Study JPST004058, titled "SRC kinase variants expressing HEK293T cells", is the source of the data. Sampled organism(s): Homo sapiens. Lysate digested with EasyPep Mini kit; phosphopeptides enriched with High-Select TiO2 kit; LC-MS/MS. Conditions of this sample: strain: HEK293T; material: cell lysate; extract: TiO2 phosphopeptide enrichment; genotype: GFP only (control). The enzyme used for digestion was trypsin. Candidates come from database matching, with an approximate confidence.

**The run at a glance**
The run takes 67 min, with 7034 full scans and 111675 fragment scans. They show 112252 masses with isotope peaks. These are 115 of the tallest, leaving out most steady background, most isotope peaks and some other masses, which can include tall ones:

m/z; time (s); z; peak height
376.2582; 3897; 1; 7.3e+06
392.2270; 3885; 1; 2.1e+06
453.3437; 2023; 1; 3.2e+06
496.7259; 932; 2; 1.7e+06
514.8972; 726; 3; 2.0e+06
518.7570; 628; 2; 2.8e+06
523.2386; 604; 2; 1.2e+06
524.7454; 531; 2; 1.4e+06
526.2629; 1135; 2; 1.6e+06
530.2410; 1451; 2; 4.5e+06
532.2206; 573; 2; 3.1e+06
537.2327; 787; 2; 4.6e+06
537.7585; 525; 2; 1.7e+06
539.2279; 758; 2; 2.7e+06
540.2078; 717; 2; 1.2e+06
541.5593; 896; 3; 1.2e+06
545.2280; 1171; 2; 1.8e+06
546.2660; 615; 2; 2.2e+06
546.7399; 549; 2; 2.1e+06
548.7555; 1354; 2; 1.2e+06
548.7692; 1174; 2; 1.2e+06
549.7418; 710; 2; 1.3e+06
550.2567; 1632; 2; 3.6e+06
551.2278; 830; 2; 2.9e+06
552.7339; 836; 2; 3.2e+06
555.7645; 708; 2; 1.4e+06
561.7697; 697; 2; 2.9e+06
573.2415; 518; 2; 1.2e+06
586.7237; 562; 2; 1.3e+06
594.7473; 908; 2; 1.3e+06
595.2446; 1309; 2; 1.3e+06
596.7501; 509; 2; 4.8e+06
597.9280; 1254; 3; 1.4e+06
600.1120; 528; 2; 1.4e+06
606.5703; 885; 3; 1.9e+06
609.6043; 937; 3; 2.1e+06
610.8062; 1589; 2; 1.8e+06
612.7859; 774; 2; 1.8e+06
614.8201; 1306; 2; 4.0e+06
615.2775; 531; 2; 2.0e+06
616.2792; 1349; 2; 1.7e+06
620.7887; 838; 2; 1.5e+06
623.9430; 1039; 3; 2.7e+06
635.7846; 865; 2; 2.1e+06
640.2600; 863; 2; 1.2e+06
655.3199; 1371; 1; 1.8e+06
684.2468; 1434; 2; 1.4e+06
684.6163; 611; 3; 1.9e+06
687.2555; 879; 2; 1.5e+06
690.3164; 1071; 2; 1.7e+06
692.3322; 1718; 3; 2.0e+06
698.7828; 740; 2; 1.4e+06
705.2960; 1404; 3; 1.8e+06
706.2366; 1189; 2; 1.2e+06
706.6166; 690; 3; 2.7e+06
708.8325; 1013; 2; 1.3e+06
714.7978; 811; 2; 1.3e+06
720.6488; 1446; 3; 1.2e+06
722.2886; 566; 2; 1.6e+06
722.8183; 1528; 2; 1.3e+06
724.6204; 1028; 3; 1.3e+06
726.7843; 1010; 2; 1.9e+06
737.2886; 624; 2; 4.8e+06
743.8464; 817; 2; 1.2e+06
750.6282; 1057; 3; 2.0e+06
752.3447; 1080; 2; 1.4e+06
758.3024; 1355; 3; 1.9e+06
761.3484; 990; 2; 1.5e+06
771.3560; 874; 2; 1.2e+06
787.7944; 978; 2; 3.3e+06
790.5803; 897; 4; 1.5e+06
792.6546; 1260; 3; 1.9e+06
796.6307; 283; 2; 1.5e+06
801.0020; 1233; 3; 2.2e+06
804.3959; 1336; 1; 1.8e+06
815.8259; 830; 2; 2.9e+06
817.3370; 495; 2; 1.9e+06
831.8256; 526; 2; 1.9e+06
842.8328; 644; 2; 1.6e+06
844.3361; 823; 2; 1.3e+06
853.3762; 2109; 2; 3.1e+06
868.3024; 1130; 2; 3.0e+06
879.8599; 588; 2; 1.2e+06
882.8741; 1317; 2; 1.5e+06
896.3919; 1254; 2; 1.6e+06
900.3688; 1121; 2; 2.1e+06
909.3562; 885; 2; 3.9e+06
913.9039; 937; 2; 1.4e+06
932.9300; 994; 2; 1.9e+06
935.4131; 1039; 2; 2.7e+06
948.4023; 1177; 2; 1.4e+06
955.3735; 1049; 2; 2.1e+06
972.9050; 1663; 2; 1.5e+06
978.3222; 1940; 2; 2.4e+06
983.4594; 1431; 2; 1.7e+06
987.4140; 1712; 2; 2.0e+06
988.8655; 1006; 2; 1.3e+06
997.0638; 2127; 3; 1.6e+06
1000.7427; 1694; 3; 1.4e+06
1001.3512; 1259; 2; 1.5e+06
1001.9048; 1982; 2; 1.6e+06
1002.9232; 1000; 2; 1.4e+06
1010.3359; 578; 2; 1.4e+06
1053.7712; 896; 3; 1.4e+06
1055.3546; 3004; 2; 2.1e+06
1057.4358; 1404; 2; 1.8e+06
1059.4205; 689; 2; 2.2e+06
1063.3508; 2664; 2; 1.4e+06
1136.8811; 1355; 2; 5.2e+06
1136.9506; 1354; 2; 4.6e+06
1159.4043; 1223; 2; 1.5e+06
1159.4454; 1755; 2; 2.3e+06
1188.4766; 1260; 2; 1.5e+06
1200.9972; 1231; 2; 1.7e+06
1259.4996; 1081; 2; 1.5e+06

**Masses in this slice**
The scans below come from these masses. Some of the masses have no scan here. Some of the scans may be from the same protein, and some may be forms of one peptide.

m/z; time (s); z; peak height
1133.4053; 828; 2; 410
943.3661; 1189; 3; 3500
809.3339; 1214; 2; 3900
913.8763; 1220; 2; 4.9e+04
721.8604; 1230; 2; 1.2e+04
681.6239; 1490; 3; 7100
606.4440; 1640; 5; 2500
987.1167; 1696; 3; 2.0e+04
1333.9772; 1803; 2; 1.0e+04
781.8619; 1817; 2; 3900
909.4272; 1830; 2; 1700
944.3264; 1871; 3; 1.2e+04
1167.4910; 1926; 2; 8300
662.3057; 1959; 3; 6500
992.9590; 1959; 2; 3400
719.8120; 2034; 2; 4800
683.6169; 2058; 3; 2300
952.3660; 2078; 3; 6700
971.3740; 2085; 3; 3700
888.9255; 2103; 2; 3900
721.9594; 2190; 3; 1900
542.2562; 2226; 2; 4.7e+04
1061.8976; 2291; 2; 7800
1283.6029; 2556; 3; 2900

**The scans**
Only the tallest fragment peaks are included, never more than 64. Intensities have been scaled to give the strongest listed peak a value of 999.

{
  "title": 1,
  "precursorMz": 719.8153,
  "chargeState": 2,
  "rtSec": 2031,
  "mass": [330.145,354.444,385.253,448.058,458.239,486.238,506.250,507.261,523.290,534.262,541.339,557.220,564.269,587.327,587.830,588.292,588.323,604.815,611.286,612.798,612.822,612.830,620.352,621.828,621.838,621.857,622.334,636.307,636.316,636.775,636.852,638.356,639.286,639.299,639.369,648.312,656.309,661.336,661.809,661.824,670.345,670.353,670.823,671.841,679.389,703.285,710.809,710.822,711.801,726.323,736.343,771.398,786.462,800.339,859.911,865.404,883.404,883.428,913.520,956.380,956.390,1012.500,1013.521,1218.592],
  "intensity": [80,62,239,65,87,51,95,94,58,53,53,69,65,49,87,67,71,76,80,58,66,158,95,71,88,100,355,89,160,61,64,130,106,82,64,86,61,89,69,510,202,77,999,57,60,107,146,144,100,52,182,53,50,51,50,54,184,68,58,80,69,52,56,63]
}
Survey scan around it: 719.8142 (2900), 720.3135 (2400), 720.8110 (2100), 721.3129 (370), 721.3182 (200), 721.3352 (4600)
ID: S[Phospho]PYKFPSS[Phospho]PLR
Certainty: 90%
Could also be: S[Phospho]PYKFPS[Phospho]SPLR, probability 10%
Source protein: Retinoblastoma-associated protein (RB1, P06400)
Assignments, taking the likeliest candidate: 385.253 [y3], 639.286 [y5], 736.343 [y6], 883.404 [y7], 506.250 [y8++], 636.316 [y10++], 703.285 [b5], 800.339 [b6], 638.356 [y6-H3PO4], 865.404 [y7-H2O], 913.520 [y8-H3PO4], 587.327 [y10-H3PO4++], 330.145 [b3-H3PO4], 458.239 [b4-H3PO4], 956.390 [b8-H3PO4], 670.823 [precursor-H3PO4++], 710.809 [precursor-H2O++]

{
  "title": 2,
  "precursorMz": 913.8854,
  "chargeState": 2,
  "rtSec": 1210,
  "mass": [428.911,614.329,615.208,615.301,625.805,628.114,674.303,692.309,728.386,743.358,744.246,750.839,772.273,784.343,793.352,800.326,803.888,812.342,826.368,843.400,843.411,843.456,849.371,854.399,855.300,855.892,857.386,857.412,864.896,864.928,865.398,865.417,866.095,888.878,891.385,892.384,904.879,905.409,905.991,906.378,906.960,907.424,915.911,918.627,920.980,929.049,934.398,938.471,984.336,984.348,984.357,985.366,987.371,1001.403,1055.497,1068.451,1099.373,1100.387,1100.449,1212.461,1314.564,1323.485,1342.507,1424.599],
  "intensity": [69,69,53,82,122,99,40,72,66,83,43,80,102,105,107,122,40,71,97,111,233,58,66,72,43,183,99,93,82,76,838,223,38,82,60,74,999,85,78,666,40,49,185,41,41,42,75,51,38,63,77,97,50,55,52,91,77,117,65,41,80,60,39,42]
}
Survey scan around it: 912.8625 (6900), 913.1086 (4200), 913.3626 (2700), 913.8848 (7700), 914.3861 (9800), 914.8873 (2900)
ID: EVKEEIDPDEEES[Phospho]AK
Certainty: 90%
Could also be: none
Source protein: Ribosome biogenesis protein BMS1 homolog (BMS1, Q14692)
Assignments: 772.273 [y6], 984.357 [y8], 1099.373 [y9], 1212.461 [y10], 849.371 [y14++], 615.301 [b5], 728.386 [b6], 843.411 [b7], 1055.497 [b9], 674.303 [y6-H3PO4], 1001.403 [y9-H3PO4], 1323.485 [y11-H2O], 750.839 [y13-H3PO4++], 826.368 [b7-NH3], 1424.599 [b12-H2O], 864.896 [precursor-H3PO4++], 904.879 [precursor-H2O++]

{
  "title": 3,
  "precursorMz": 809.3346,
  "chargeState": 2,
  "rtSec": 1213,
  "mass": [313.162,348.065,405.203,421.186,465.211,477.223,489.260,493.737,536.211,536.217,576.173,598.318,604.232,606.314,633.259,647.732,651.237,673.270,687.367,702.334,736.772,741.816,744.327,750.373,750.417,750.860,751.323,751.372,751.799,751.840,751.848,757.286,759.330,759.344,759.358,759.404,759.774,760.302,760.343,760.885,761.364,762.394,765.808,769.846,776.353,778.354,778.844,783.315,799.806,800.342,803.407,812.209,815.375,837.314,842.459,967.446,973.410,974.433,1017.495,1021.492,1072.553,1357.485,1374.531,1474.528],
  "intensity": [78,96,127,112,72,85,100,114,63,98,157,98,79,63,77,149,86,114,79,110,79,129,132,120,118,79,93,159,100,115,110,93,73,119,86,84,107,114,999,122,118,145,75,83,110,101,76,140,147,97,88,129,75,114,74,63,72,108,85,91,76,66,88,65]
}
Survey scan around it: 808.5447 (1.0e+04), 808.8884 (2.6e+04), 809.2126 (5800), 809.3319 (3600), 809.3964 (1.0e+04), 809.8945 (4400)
ID: RSS[Phospho]ENLSLDDC[Carbamidomethyl]NK
Certainty: 50%
Could also be: RS[Phospho]SENLSLDDC[Carbamidomethyl]NK, probability 25%; RSSENLS[Phospho]LDDC[Carbamidomethyl]NK, probability 25%
Source protein: MAP7 domain-containing protein 2 (MAP7D2, Q96T17)
Assignments, taking the likeliest candidate: 421.186 [y3], 536.211 [y4], 651.237 [y5], 1374.531 [y11], 1357.485 [b11], 313.162 [b3-H3PO4], 837.314 [b7-NH3], 760.343 [precursor-H3PO4++], 800.342 [precursor-H2O++]

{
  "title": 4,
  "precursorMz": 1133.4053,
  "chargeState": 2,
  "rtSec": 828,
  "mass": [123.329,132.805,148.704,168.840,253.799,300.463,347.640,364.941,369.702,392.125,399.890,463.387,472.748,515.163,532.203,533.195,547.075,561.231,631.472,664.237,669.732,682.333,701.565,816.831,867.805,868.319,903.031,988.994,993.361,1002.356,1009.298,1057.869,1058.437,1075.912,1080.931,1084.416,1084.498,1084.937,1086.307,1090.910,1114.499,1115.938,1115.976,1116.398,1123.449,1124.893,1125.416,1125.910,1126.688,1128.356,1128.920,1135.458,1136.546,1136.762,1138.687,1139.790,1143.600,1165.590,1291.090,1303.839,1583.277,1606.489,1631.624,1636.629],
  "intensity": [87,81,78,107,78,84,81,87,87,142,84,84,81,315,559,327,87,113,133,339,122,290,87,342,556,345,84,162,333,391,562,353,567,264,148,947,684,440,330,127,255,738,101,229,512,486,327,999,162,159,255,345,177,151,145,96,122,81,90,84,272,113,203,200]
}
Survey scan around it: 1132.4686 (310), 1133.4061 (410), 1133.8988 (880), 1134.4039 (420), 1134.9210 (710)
ID: unknown

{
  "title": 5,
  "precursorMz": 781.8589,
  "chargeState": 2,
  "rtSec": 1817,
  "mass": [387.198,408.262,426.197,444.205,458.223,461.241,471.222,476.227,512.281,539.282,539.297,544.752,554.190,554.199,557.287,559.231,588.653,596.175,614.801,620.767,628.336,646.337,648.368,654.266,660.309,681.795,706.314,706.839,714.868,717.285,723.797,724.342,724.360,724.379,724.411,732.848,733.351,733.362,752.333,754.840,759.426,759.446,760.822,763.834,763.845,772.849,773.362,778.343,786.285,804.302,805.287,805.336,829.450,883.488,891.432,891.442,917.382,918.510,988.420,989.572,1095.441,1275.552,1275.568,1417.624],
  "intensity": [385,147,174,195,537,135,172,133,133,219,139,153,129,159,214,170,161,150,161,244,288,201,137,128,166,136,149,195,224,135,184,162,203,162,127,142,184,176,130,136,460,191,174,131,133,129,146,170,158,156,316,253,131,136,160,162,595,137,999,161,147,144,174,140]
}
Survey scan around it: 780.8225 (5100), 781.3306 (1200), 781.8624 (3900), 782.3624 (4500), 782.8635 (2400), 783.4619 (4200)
ID: LSSSTVAISYS[Phospho]PDR
Certainty: 98%
Could also be: none
Source protein: MAP7 domain-containing protein 2 (MAP7D2, Q96T17)
Assignments: 387.198 [y3], 554.199 [y4], 804.302 [y6], 917.382 [y7], 988.420 [y8], 1275.568 [y11], 681.795 [y12++], 476.227 [b5], 646.337 [b7], 759.426 [b8], 706.314 [y6-H3PO4], 786.285 [y6-H2O], 458.223 [b5-H2O], 557.287 [b6-H2O], 628.336 [b7-H2O], 772.849 [precursor-H2O++]

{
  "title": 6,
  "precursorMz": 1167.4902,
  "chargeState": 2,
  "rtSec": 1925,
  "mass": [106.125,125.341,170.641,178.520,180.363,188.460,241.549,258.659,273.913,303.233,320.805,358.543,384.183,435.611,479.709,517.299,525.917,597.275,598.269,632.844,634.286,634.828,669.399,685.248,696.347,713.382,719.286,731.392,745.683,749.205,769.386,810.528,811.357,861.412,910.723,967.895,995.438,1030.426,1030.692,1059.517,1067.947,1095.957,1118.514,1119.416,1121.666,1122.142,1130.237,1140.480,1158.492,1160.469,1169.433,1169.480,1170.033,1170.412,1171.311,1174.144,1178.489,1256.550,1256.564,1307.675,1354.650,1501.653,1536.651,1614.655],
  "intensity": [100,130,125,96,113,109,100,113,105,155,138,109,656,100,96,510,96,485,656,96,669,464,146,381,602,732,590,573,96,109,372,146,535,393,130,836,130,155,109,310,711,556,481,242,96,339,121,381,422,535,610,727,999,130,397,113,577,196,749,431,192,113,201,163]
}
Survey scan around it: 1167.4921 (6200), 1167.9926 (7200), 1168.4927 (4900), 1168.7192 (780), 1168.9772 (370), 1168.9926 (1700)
ID: SNSLDDSTEEVQS[Phospho]MDVSPVSK
Certainty: 35%
Could also be: SNSLDDSTEEVQSMDVS[Phospho]PVSK, probability 35%; SNSLDDSTEEVQSMDVSPVS[Phospho]K, probability 15%
Source protein: MAP7 domain-containing protein 2 (MAP7D2, Q96T17)
Assignments, taking the likeliest candidate: 517.299 [y5], 731.392 [y7], 1256.564 [y11], 719.286 [b7], 713.382 [y7-H2O], 1059.517 [y10-H3PO4], 1140.480 [y10-NH3], 384.183 [b4-H2O], 1160.469 [b11-NH3], 1118.514 [precursor-H3PO4++], 1158.492 [precursor-H2O++]

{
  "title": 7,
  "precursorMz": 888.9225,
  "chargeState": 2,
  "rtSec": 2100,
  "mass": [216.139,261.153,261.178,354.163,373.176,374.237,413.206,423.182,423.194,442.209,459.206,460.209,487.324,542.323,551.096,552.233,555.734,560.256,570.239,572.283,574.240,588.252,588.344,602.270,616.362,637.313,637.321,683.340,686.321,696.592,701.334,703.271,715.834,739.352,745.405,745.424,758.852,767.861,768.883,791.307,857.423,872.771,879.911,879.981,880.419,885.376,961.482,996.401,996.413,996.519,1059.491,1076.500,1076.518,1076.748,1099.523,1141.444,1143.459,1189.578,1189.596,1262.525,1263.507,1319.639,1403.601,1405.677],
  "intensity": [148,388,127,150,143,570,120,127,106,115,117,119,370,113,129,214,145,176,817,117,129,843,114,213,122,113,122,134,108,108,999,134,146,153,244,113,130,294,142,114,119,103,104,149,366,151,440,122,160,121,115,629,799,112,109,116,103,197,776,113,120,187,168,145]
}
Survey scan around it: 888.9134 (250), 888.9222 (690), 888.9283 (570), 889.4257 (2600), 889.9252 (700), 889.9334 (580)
ID: EIESEIDSEEELINK
Certainty: 99%
Could also be: none
Source protein: DNA replication licensing factor MCM6 (MCM6, Q14566)
Assignments: 261.153 [y2], 374.237 [y3], 487.324 [y4], 616.362 [y5], 745.405 [y6], 961.482 [y8], 1076.518 [y9], 1189.596 [y10], 1405.677 [y12], 767.861 [y13++], 459.206 [b4], 588.252 [b5], 701.334 [b6], 1403.601 [b12], 857.423 [y7-NH3], 1059.491 [y9-NH3], 758.852 [y13-H2O++], 354.163 [b3-H2O], 570.239 [b5-H2O], 885.376 [b8-H2O], 1143.459 [b10-H2O], 560.256 [a5], 879.911 [precursor-H2O++], 880.419 [precursor-NH3++]

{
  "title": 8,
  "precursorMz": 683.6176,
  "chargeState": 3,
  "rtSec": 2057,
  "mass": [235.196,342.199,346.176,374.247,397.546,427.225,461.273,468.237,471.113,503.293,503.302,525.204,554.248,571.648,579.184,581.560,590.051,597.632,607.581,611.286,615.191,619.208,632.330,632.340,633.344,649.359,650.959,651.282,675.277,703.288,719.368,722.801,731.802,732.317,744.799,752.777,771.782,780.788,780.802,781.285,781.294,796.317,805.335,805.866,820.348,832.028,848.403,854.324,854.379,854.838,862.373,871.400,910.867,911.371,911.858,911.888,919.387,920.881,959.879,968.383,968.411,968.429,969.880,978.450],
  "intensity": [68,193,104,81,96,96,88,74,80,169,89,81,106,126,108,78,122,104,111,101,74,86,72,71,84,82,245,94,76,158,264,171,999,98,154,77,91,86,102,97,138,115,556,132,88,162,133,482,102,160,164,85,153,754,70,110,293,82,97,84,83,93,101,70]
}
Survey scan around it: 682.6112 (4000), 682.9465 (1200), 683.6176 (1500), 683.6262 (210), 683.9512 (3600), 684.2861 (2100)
ID: IDLFGS[Phospho]DDEEESEEAKR
Certainty: 99%
Could also be: none
Source protein: Elongation factor 1-beta (EEF1B2, P24534)
Assignments: 374.247 [y3], 503.293 [y4], 632.340 [y5], 719.368 [y6], 848.403 [y7], 780.788 [y13++], 854.324 [y14++], 910.867 [y15++], 607.581 [y15+++], 968.383 [y16++], 342.199 [b3], 703.288 [y12-H3PO4++], 731.802 [y13-H3PO4++], 771.782 [y13-H2O++], 805.335 [y14-H3PO4++], 919.387 [y16-H3PO4++], 959.879 [y16-NH3++], 650.959 [precursor-H3PO4+++], 781.285 [y13++ 13C], 781.294 [y13++ 13C]

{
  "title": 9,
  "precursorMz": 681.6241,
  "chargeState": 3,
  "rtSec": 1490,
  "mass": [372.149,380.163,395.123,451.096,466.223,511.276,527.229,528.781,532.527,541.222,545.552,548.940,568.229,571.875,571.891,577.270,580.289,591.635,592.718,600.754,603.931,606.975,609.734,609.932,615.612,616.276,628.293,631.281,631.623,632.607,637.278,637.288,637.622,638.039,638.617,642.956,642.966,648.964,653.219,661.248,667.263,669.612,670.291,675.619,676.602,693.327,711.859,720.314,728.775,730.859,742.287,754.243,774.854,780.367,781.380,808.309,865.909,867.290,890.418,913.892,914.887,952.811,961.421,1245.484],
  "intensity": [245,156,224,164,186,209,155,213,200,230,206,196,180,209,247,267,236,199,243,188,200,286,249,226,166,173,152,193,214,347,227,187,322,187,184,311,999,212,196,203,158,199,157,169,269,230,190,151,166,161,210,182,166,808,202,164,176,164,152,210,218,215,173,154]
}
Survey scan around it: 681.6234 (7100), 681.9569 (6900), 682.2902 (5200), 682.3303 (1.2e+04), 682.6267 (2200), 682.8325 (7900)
ID: ESSNSVS[Phospho]NHQLSGFDQAR
Certainty: 30%
Could also be: ESSNS[Phospho]VSNHQLSGFDQAR, probability 20%; ESS[Phospho]NSVSNHQLSGFDQAR, probability 5%
Source protein: HBS1-like protein (HBS1L, Q9Y450), if the peptide is right
Assignments, taking the likeliest candidate: 693.327 [y6], 780.367 [y7], 720.314 [y12++], 913.892 [y16++], 628.293 [y11-NH3++], 754.243 [b7-NH3], 867.290 [b8-H2O], 1245.484 [b11-H2O], 667.263 [b12-NH3++], 648.964 [precursor-H3PO4+++], 675.619 [precursor-H2O+++]

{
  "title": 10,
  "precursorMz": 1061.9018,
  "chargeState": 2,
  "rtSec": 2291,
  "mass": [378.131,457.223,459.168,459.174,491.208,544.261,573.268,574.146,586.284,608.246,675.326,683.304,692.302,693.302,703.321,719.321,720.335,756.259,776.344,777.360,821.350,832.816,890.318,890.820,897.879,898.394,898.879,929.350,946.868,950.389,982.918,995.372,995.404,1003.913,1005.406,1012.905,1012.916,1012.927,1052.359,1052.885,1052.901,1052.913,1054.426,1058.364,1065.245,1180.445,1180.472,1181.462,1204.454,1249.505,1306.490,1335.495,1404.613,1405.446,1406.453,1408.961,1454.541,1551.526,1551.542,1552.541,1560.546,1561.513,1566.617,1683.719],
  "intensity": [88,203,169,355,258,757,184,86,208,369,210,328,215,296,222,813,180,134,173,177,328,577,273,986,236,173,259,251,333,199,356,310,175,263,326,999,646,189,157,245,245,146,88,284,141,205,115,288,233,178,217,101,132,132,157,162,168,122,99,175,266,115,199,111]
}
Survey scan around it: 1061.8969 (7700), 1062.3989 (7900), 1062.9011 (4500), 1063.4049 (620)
ID: DDIDLFGS[Phospho]DDEEESEEAK
Certainty: 99%
Could also be: none
Source protein: Elongation factor 1-beta (EEF1B2, P24534)
Assignments: 692.302 [y6], 821.350 [y7], 950.389 [y8], 1180.445 [y10], 1551.542 [y13], 832.816 [y14++], 890.318 [y15++], 946.868 [y16++], 459.174 [b4], 719.321 [b6], 776.344 [b7], 1058.364 [b9], 1560.546 [b13], 1306.490 [y12-H3PO4], 1566.617 [y14-H3PO4], 897.879 [y16-H3PO4++], 995.372 [y17-H2O++], 1204.454 [b11-H3PO4], 1012.905 [precursor-H3PO4++], 1052.885 [precursor-H2O++], 1552.541 [y13 13C]

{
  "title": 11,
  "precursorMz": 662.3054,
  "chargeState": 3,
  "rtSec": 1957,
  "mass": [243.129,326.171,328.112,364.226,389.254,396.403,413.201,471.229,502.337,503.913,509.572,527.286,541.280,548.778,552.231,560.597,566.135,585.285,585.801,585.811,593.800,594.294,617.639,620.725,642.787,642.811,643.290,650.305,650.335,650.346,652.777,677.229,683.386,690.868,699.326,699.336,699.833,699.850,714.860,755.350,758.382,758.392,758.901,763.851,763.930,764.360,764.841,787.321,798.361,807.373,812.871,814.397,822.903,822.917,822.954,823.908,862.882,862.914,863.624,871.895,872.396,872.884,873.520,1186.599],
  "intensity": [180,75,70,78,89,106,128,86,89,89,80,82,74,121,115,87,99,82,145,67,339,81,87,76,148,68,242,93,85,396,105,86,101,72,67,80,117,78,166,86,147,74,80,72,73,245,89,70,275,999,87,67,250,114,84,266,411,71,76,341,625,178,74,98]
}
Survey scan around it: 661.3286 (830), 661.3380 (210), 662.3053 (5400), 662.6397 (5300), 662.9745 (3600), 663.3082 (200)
ID: EIESEIDS[Phospho]EEELINKK
Certainty: 99%
Could also be: none
Source protein: DNA replication licensing factor MCM6 (MCM6, Q14566)
Assignments: 389.254 [y3], 502.337 [y4], 873.520 [y7], 585.285 [y9++], 642.787 [y10++], 699.336 [y11++], 763.851 [y12++], 807.373 [y13++], 871.895 [y14++], 364.226 [y6-NH3++], 1186.599 [y10-H3PO4], 593.800 [y10-H3PO4++], 650.346 [y11-H3PO4++], 714.860 [y12-H3PO4++], 755.350 [y12-NH3++], 758.382 [y13-H3PO4++], 822.903 [y14-H3PO4++], 862.882 [y14-H2O++], 798.361 [b7-H2O], 699.833 [y11++ 13C], 872.396 [y14++ 13C]

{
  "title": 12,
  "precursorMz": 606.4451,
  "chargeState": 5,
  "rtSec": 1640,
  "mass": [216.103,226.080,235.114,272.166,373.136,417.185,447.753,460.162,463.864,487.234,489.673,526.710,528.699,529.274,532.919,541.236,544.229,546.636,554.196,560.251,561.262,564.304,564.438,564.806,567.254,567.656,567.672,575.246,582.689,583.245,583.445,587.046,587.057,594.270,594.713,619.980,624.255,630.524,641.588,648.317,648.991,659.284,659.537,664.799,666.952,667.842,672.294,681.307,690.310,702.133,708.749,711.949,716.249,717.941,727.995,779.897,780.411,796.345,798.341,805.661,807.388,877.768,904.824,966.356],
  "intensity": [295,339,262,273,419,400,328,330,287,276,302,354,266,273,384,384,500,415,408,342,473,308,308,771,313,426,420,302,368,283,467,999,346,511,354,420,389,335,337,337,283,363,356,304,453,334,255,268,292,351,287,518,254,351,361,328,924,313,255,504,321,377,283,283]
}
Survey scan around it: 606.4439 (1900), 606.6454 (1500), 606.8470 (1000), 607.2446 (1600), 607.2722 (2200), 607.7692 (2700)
ID: LS[Phospho]PERSSDS[Phospho]ES[Phospho]NENEPHLPHGVSQR
Certainty: 10%
Could also be: LS[Phospho]PERSS[Phospho]DS[Phospho]ESNENEPHLPHGVSQR, probability 10%; LS[Phospho]PERS[Phospho]SDS[Phospho]ESNENEPHLPHGVSQR, probability 10%; LS[Phospho]PERS[Phospho]S[Phospho]DSESNENEPHLPHGVSQR, probability 10%
Source protein: Zinc phosphodiesterase ELAC protein 2 (ELAC2, Q9BQ52), if the peptide is right
Assignments, taking the likeliest candidate: 780.411 [y7], 564.304 [y10++], 807.388 [y14++], 594.270 [y15+++], 529.274 [y5-NH3], 716.249 [b12-H3PO4++], 877.768 [b14-H2O++]

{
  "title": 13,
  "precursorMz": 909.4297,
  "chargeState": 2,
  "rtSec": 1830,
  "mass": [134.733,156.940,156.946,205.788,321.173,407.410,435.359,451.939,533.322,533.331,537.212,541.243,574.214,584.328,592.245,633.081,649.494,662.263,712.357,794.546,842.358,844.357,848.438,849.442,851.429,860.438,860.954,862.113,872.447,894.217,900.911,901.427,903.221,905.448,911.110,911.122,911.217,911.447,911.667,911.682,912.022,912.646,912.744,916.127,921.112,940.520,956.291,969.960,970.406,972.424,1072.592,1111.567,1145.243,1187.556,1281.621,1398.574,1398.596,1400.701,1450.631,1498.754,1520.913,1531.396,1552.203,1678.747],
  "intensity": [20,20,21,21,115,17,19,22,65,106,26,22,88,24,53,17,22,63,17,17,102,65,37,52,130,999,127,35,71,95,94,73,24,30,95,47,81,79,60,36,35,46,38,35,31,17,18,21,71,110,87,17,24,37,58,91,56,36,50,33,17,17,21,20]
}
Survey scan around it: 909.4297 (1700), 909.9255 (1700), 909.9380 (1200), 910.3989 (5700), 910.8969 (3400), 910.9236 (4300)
ID: RVNS[Phospho]SAFQEADIVSSK
Certainty: 85%
Could also be: none
Source protein: Protocadherin-10 (PCDH10, Q9P2E7)
Assignments: 321.173 [y3], 533.331 [y5], 848.438 [y8], 1281.621 [y12], 537.212 [b4], 842.358 [b7], 970.406 [b8], 1398.596 [b12], 872.447 [b8-H3PO4], 1187.556 [b11-H3PO4], 860.438 [precursor-H3PO4++], 900.911 [precursor-NH3++]

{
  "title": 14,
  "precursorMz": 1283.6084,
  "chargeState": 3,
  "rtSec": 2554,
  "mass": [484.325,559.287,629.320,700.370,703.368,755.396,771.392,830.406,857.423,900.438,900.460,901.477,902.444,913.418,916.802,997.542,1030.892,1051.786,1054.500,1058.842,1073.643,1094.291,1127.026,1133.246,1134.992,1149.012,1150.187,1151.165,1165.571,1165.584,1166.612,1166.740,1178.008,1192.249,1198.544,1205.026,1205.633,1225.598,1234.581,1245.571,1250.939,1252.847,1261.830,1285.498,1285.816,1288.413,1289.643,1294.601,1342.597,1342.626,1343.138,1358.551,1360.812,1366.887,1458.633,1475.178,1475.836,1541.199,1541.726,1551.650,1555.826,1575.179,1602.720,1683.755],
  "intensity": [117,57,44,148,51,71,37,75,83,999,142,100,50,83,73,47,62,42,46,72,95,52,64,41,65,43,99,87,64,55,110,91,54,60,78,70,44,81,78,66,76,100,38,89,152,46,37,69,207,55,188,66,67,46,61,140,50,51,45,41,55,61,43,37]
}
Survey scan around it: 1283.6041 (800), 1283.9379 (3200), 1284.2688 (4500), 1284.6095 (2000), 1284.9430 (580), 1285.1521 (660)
ID: TAATAAAAAAEPPAPPPPPPPEEDPEQDS[Phospho]GPEDLPLVR
Certainty: 60%
Could also be: none
Source protein: Retinoblastoma-associated protein (RB1, P06400), if the peptide is right
Assignments: 484.325 [y4], 1245.571 [y22++], 1342.597 [y24++], 1475.178 [y27++], 629.320 [b8], 700.370 [b9], 771.392 [b10], 900.438 [b11], 1165.584 [b14], 1250.939 [precursor-H3PO4+++]

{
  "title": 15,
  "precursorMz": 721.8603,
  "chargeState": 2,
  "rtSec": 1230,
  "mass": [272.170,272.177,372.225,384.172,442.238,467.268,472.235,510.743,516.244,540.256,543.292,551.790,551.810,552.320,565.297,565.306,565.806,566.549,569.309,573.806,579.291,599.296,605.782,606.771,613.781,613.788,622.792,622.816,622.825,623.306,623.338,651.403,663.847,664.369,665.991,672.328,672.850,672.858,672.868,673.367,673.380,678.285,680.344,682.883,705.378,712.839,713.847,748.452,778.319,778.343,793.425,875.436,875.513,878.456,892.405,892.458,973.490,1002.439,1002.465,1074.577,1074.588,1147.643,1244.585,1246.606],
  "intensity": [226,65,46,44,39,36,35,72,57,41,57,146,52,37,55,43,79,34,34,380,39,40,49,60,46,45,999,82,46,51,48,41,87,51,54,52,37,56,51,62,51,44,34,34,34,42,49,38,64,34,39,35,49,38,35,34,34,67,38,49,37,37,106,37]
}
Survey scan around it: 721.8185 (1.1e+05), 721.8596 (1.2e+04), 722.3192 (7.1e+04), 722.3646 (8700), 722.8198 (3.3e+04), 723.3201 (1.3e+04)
ID: VVPQQITHTS[Phospho]PR
Certainty: 85%
Could also be: VVPQQITHT[Phospho]SPR, probability 10%
Source protein: Histone deacetylase complex subunit SAP130 (SAP130, Q9H0E3)
Assignments, taking the likeliest candidate: 272.170 [y2], 778.319 [y6], 1244.585 [y10], 622.792 [y10++], 672.328 [y11++], 552.320 [b5], 442.238 [y4-H3PO4], 579.291 [y5-H3PO4], 680.344 [y6-H3PO4], 793.425 [y7-H3PO4], 1002.439 [y8-NH3], 573.806 [y10-H3PO4++], 613.788 [y10-H2O++], 623.338 [y11-H3PO4++], 672.868 [precursor-H3PO4++], 673.367 [precursor-H3PO4++ 13C]

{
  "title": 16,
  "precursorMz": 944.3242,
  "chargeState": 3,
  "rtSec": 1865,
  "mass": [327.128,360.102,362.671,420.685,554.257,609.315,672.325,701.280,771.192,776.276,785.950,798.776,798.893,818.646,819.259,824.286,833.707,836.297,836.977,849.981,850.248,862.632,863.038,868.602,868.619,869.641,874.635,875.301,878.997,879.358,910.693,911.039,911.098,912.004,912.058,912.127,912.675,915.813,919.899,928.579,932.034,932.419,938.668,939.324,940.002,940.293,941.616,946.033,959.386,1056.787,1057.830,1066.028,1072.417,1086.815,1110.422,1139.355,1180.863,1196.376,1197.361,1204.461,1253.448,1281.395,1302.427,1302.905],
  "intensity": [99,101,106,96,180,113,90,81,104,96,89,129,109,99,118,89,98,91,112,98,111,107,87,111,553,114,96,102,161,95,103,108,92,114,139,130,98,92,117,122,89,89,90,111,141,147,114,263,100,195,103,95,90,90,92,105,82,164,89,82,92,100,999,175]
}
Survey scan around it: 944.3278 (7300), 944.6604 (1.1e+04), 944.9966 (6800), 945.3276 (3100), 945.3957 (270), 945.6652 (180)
ID: INPDNYGMDLNS[Phospho]DDS[Phospho]T[Phospho]DDEAHPR
Certainty: 60%
Could also be: INPDNY[Phospho]GMDLNS[Phospho]DDS[Phospho]TDDEAHPR, probability 10%; INPDNY[Phospho]GMDLNSDDS[Phospho]T[Phospho]DDEAHPR, probability 5%
Source protein: Inner centromere protein (INCENP, Q9NQS7), if the peptide is right
Assignments, taking the likeliest candidate: 609.315 [y5], 362.671 [y6++], 1057.830 [y17++], 1139.355 [y18++], 1196.376 [y19++], 868.619 [y21+++], 554.257 [b5], 1253.448 [y21-H3PO4++], 327.128 [int(NPD)], 360.102 [int(DDE)]

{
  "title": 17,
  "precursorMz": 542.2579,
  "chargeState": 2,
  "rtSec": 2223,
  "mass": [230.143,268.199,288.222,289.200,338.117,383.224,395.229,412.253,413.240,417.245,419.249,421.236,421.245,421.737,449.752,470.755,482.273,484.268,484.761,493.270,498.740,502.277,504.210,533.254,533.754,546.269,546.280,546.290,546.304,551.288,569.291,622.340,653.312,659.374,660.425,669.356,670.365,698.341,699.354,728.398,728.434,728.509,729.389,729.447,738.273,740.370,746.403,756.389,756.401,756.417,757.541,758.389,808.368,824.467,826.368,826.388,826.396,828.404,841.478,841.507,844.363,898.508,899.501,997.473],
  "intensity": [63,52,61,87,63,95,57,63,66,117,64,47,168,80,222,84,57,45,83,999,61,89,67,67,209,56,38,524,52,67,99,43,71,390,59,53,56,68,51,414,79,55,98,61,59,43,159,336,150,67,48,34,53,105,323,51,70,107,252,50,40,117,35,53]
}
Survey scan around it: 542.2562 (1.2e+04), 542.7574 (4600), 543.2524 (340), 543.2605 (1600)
ID: SGLS[Phospho]LEELR
Certainty: 98%
Could also be: none
Source protein: Kinesin-like protein KIF1B (KIF1B, O60333)
Assignments: 417.245 [y3], 546.290 [y4], 659.374 [y5], 826.368 [y6], 498.740 [y8++], 728.398 [y6-H3PO4], 841.478 [y7-H3PO4], 421.245 [y7-H3PO4++], 449.752 [y8-H3PO4++], 569.291 [b6-H3PO4], 698.341 [b7-H3PO4], 493.270 [precursor-H3PO4++], 533.254 [precursor-H2O++]

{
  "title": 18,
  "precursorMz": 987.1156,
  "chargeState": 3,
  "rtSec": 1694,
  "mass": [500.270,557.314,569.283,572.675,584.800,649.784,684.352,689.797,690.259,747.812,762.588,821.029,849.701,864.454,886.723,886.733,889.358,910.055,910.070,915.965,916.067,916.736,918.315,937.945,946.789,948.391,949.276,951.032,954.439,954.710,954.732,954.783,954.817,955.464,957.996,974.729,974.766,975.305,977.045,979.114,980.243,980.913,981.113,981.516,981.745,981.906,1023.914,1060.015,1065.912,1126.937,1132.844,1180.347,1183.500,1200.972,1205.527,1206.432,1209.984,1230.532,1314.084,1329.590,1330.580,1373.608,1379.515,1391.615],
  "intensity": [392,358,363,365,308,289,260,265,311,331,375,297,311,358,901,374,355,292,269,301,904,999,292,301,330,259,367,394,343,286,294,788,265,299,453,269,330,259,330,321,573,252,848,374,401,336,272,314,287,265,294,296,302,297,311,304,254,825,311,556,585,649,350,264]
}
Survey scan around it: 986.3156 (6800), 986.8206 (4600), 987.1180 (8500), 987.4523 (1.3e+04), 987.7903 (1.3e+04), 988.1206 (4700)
ID: unassigned

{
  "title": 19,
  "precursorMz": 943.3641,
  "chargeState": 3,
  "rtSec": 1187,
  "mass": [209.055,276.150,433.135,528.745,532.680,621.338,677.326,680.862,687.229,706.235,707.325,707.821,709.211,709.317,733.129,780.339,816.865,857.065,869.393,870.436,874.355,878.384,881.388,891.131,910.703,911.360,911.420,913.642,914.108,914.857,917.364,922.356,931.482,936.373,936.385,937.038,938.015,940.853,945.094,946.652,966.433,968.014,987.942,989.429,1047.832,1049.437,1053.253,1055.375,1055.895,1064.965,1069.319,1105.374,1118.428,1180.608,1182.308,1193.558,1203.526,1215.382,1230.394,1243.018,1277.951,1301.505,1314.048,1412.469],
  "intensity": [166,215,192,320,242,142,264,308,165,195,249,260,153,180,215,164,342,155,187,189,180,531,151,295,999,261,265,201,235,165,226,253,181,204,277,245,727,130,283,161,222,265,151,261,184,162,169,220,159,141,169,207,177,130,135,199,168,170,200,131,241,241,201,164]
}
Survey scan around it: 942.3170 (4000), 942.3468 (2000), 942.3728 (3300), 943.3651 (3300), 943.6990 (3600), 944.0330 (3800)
ID: KQQHVISTEEGDM[Oxidation]METNS[Phospho]T[Phospho]DDEK
Certainty: 35%
Could also be: KQQHVISTEEGDMM[Oxidation]ETNS[Phospho]T[Phospho]DDEK, probability 30%; KQQHVISTEEGDM[Oxidation]MET[Phospho]NST[Phospho]DDEK, probability 15%; KQQHVISTEEGDM[Oxidation]MET[Phospho]NS[Phospho]TDDEK, probability 10%
Source protein: Histone deacetylase complex subunit SAP130 (SAP130, Q9H0E3)
Assignments, taking the likeliest candidate: 687.229 [y5], 1069.319 [y8], 1047.832 [y17++], 1180.608 [b10], 987.942 [b17++], 1055.375 [y18-H3PO4++], 1277.951 [y21-NH3++], 1301.505 [y22-H3PO4++], 910.703 [precursor-H3PO4+++]

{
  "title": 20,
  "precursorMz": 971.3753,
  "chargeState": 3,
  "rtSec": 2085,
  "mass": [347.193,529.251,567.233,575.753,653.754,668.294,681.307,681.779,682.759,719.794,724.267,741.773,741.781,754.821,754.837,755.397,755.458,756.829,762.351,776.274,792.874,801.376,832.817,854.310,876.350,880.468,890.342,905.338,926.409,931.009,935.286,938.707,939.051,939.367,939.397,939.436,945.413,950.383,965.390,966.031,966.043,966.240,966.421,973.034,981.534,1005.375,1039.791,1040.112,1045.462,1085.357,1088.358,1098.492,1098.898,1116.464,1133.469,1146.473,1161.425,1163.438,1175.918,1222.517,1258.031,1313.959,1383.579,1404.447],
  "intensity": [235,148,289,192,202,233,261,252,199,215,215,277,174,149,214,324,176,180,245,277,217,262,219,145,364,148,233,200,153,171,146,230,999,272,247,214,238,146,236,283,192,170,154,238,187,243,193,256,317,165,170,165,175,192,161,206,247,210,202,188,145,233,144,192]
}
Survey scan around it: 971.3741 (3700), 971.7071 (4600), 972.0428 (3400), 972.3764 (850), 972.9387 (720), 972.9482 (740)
ID: GATDSKDDDDIDLFGS[Phospho]DDEEESEEAK
Certainty: 30%
Could also be: GATDSKDDDDIDLFGSDDEEES[Phospho]EEAK, probability 10%
Source protein: Elongation factor 1-beta (EEF1B2, P24534), if the peptide is right
Assignments, taking the likeliest candidate: 347.193 [y3], 950.383 [y8], 1404.447 [y12], 776.274 [y13++], 832.817 [y14++], 890.342 [y15++], 905.338 [b9], 1133.469 [b11], 567.233 [b11++], 754.821 [b14++], 1163.438 [y10-NH3], 653.754 [y12-H3PO4++], 938.707 [precursor-H3PO4+++]

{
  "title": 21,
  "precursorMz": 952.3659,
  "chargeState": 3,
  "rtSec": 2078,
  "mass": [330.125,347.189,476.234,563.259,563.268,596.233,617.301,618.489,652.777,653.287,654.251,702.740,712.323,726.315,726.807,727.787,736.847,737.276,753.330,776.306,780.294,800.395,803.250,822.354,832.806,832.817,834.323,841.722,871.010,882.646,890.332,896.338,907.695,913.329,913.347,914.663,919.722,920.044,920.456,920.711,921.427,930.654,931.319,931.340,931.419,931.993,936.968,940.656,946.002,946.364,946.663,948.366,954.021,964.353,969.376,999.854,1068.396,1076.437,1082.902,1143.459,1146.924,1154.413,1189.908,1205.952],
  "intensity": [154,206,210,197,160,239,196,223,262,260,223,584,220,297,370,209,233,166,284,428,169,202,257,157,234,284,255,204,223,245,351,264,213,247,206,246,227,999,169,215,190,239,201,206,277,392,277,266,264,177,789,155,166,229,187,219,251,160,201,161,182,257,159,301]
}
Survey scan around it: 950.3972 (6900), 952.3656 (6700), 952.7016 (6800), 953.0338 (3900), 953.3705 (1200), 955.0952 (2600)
ID: ATDSKDDDDIDLFGS[Phospho]DDEEESEEAK
Certainty: 30%
Could also be: none
Source protein: Elongation factor 1-beta (EEF1B2, P24534), if the peptide is right
Assignments: 347.189 [y3], 476.234 [y4], 563.268 [y5], 702.740 [y12++], 832.817 [y14++], 890.332 [y15++], 1076.437 [b10], 596.233 [b11++], 652.777 [b12++], 726.315 [b13++], 1146.924 [b20++], 1205.952 [b22-H3PO4++], 919.722 [precursor-H3PO4+++], 946.364 [precursor-H2O+++]

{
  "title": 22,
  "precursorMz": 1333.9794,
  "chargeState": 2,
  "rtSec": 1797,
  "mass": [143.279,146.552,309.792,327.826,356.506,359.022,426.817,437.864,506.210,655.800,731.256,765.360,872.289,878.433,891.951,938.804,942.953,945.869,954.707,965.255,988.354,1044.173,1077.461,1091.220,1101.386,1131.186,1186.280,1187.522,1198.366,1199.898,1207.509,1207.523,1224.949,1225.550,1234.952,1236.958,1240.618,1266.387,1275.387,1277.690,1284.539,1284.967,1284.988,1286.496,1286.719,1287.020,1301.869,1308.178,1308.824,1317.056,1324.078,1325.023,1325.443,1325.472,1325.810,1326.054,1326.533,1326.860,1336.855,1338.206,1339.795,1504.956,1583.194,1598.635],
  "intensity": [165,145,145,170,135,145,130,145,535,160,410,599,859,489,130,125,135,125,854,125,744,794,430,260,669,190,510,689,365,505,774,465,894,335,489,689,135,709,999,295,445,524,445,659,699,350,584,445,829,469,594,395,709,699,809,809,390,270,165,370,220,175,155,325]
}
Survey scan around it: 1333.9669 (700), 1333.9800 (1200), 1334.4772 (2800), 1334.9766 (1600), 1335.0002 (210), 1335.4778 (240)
ID: [Gln->pyro-Glu]-QQHVISTEEGDMMET[Phospho]NST[Phospho]DDEK
Certainty: 25%
Could also be: [Gln->pyro-Glu]-QQHVISTEEGDMMETNS[Phospho]T[Phospho]DDEK, probability 20%; [Gln->pyro-Glu]-QQHVISTEEGDMMET[Phospho]NS[Phospho]TDDEK, probability 15%
Source protein: Histone deacetylase complex subunit SAP130 (SAP130, Q9H0E3), if the peptide is right
Assignments, taking the likeliest candidate: 506.210 [y4], 1198.366 [y9], 1207.523 [b11], 1598.635 [b14], 1284.988 [precursor-H3PO4++], 1325.472 [precursor-NH3++]

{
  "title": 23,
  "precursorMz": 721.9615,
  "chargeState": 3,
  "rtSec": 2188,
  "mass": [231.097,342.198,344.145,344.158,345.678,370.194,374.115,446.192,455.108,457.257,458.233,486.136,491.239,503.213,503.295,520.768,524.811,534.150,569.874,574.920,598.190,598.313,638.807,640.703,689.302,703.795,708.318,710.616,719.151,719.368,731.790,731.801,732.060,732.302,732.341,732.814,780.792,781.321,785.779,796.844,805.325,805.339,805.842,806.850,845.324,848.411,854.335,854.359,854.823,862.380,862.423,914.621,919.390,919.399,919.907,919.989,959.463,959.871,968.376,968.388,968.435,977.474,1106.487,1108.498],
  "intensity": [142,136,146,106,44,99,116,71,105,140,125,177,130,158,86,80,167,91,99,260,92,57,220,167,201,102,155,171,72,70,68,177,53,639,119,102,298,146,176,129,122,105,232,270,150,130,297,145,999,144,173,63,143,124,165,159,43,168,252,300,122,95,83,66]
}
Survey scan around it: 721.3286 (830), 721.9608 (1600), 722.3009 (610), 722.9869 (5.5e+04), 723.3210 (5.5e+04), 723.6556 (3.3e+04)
Compared with scan 8, this peptide measures about 115.03 Da heavier. Recurring here: scan 8's y4, y6, y7, y13++, y14++ and y16++.
ID: DIDLFGS[Phospho]DDEEESEEAKR
Certainty: 90%
Could also be: none
Source protein: Elongation factor 1-beta (EEF1B2, P24534)
Assignments: 503.295 [y4], 719.368 [y6], 848.411 [y7], 1106.487 [y9], 780.792 [y13++], 854.335 [y14++], 968.376 [y16++], 344.145 [b3], 731.801 [y13-H3PO4++], 805.339 [y14-H3PO4++], 845.324 [y14-H2O++], 919.390 [y16-H3PO4++], 959.871 [y16-NH3++], 689.302 [precursor-H3PO4+++]

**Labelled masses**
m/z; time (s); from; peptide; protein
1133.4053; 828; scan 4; not assigned; -
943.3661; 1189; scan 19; KQQHVISTEEGDM[Oxidation]METNS[Phospho]T[Phospho]DDEK (site uncertain); SAP130
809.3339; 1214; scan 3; RSS[Phospho]ENLSLDDC[Carbamidomethyl]NK (site uncertain); MAP7D2
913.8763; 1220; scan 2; EVKEEIDPDEEES[Phospho]AK; BMS1
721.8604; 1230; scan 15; VVPQQITHTS[Phospho]PR (site uncertain); SAP130
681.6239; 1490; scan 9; ESSNSVS[Phospho]NHQLSGFDQAR (only a guess); HBS1L, if the peptide is right
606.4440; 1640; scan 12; LS[Phospho]PERSSDS[Phospho]ES[Phospho]NENEPHLPHGVSQR (only a guess); ELAC2, if the peptide is right
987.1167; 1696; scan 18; not assigned; -
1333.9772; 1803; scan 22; [Gln->pyro-Glu]-QQHVISTEEGDMMET[Phospho]NST[Phospho]DDEK (only a guess); SAP130, if the peptide is right
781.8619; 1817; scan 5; LSSSTVAISYS[Phospho]PDR; MAP7D2
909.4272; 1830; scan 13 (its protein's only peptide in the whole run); RVNS[Phospho]SAFQEADIVSSK; PCDH10 (rests on one peptide)
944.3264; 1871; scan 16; INPDNYGMDLNS[Phospho]DDS[Phospho]T[Phospho]DDEAHPR (uncertain); INCENP, if the peptide is right
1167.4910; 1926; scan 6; SNSLDDSTEEVQS[Phospho]MDVSPVSK (site uncertain); MAP7D2
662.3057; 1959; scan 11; EIESEIDS[Phospho]EEELINKK; MCM6
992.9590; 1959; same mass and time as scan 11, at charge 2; EIESEIDS[Phospho]EEELINKK; MCM6
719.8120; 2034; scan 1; S[Phospho]PYKFPSS[Phospho]PLR (site uncertain); RB1
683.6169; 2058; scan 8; IDLFGS[Phospho]DDEEESEEAKR; EEF1B2
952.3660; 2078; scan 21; ATDSKDDDDIDLFGS[Phospho]DDEEESEEAK (only a guess); EEF1B2, if the peptide is right
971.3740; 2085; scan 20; GATDSKDDDDIDLFGS[Phospho]DDEEESEEAK (only a guess); EEF1B2, if the peptide is right
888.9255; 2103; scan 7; EIESEIDSEEELINK; MCM6
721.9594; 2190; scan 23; DIDLFGS[Phospho]DDEEESEEAKR; EEF1B2
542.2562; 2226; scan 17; SGLS[Phospho]LEELR; KIF1B
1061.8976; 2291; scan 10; DDIDLFGS[Phospho]DDEEESEEAK; EEF1B2
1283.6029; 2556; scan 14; TAATAAAAAAEPPAPPPPPPPEEDPEQDS[Phospho]GPEDLPLVR (uncertain); RB1, if the peptide is right

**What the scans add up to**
- Scans 3, 5 and 6: 3 peptides of MAP7 domain-containing protein 2 (MAP7D2, Q96T17). These scans cover residues 185-198, 634-654 and 701-713 of its 732 residues.
- Scans 7 and 11: 2 peptides of DNA replication licensing factor MCM6 (MCM6, Q14566). These scans cover residues 755-770 of its 821 residues.
- Scans 8, 10 and 23: 3 peptides of Elongation factor 1-beta (EEF1B2, P24534). These scans cover residues 99-117 of its 225 residues. Scans 20 and 21 may belong here too.
- Scans 15 and 19: 2 peptides of Histone deacetylase complex subunit SAP130 (SAP130, Q9H0E3). These scans cover residues 433-444 and 838-860 of its 1048 residues. Scan 22 may belong here too.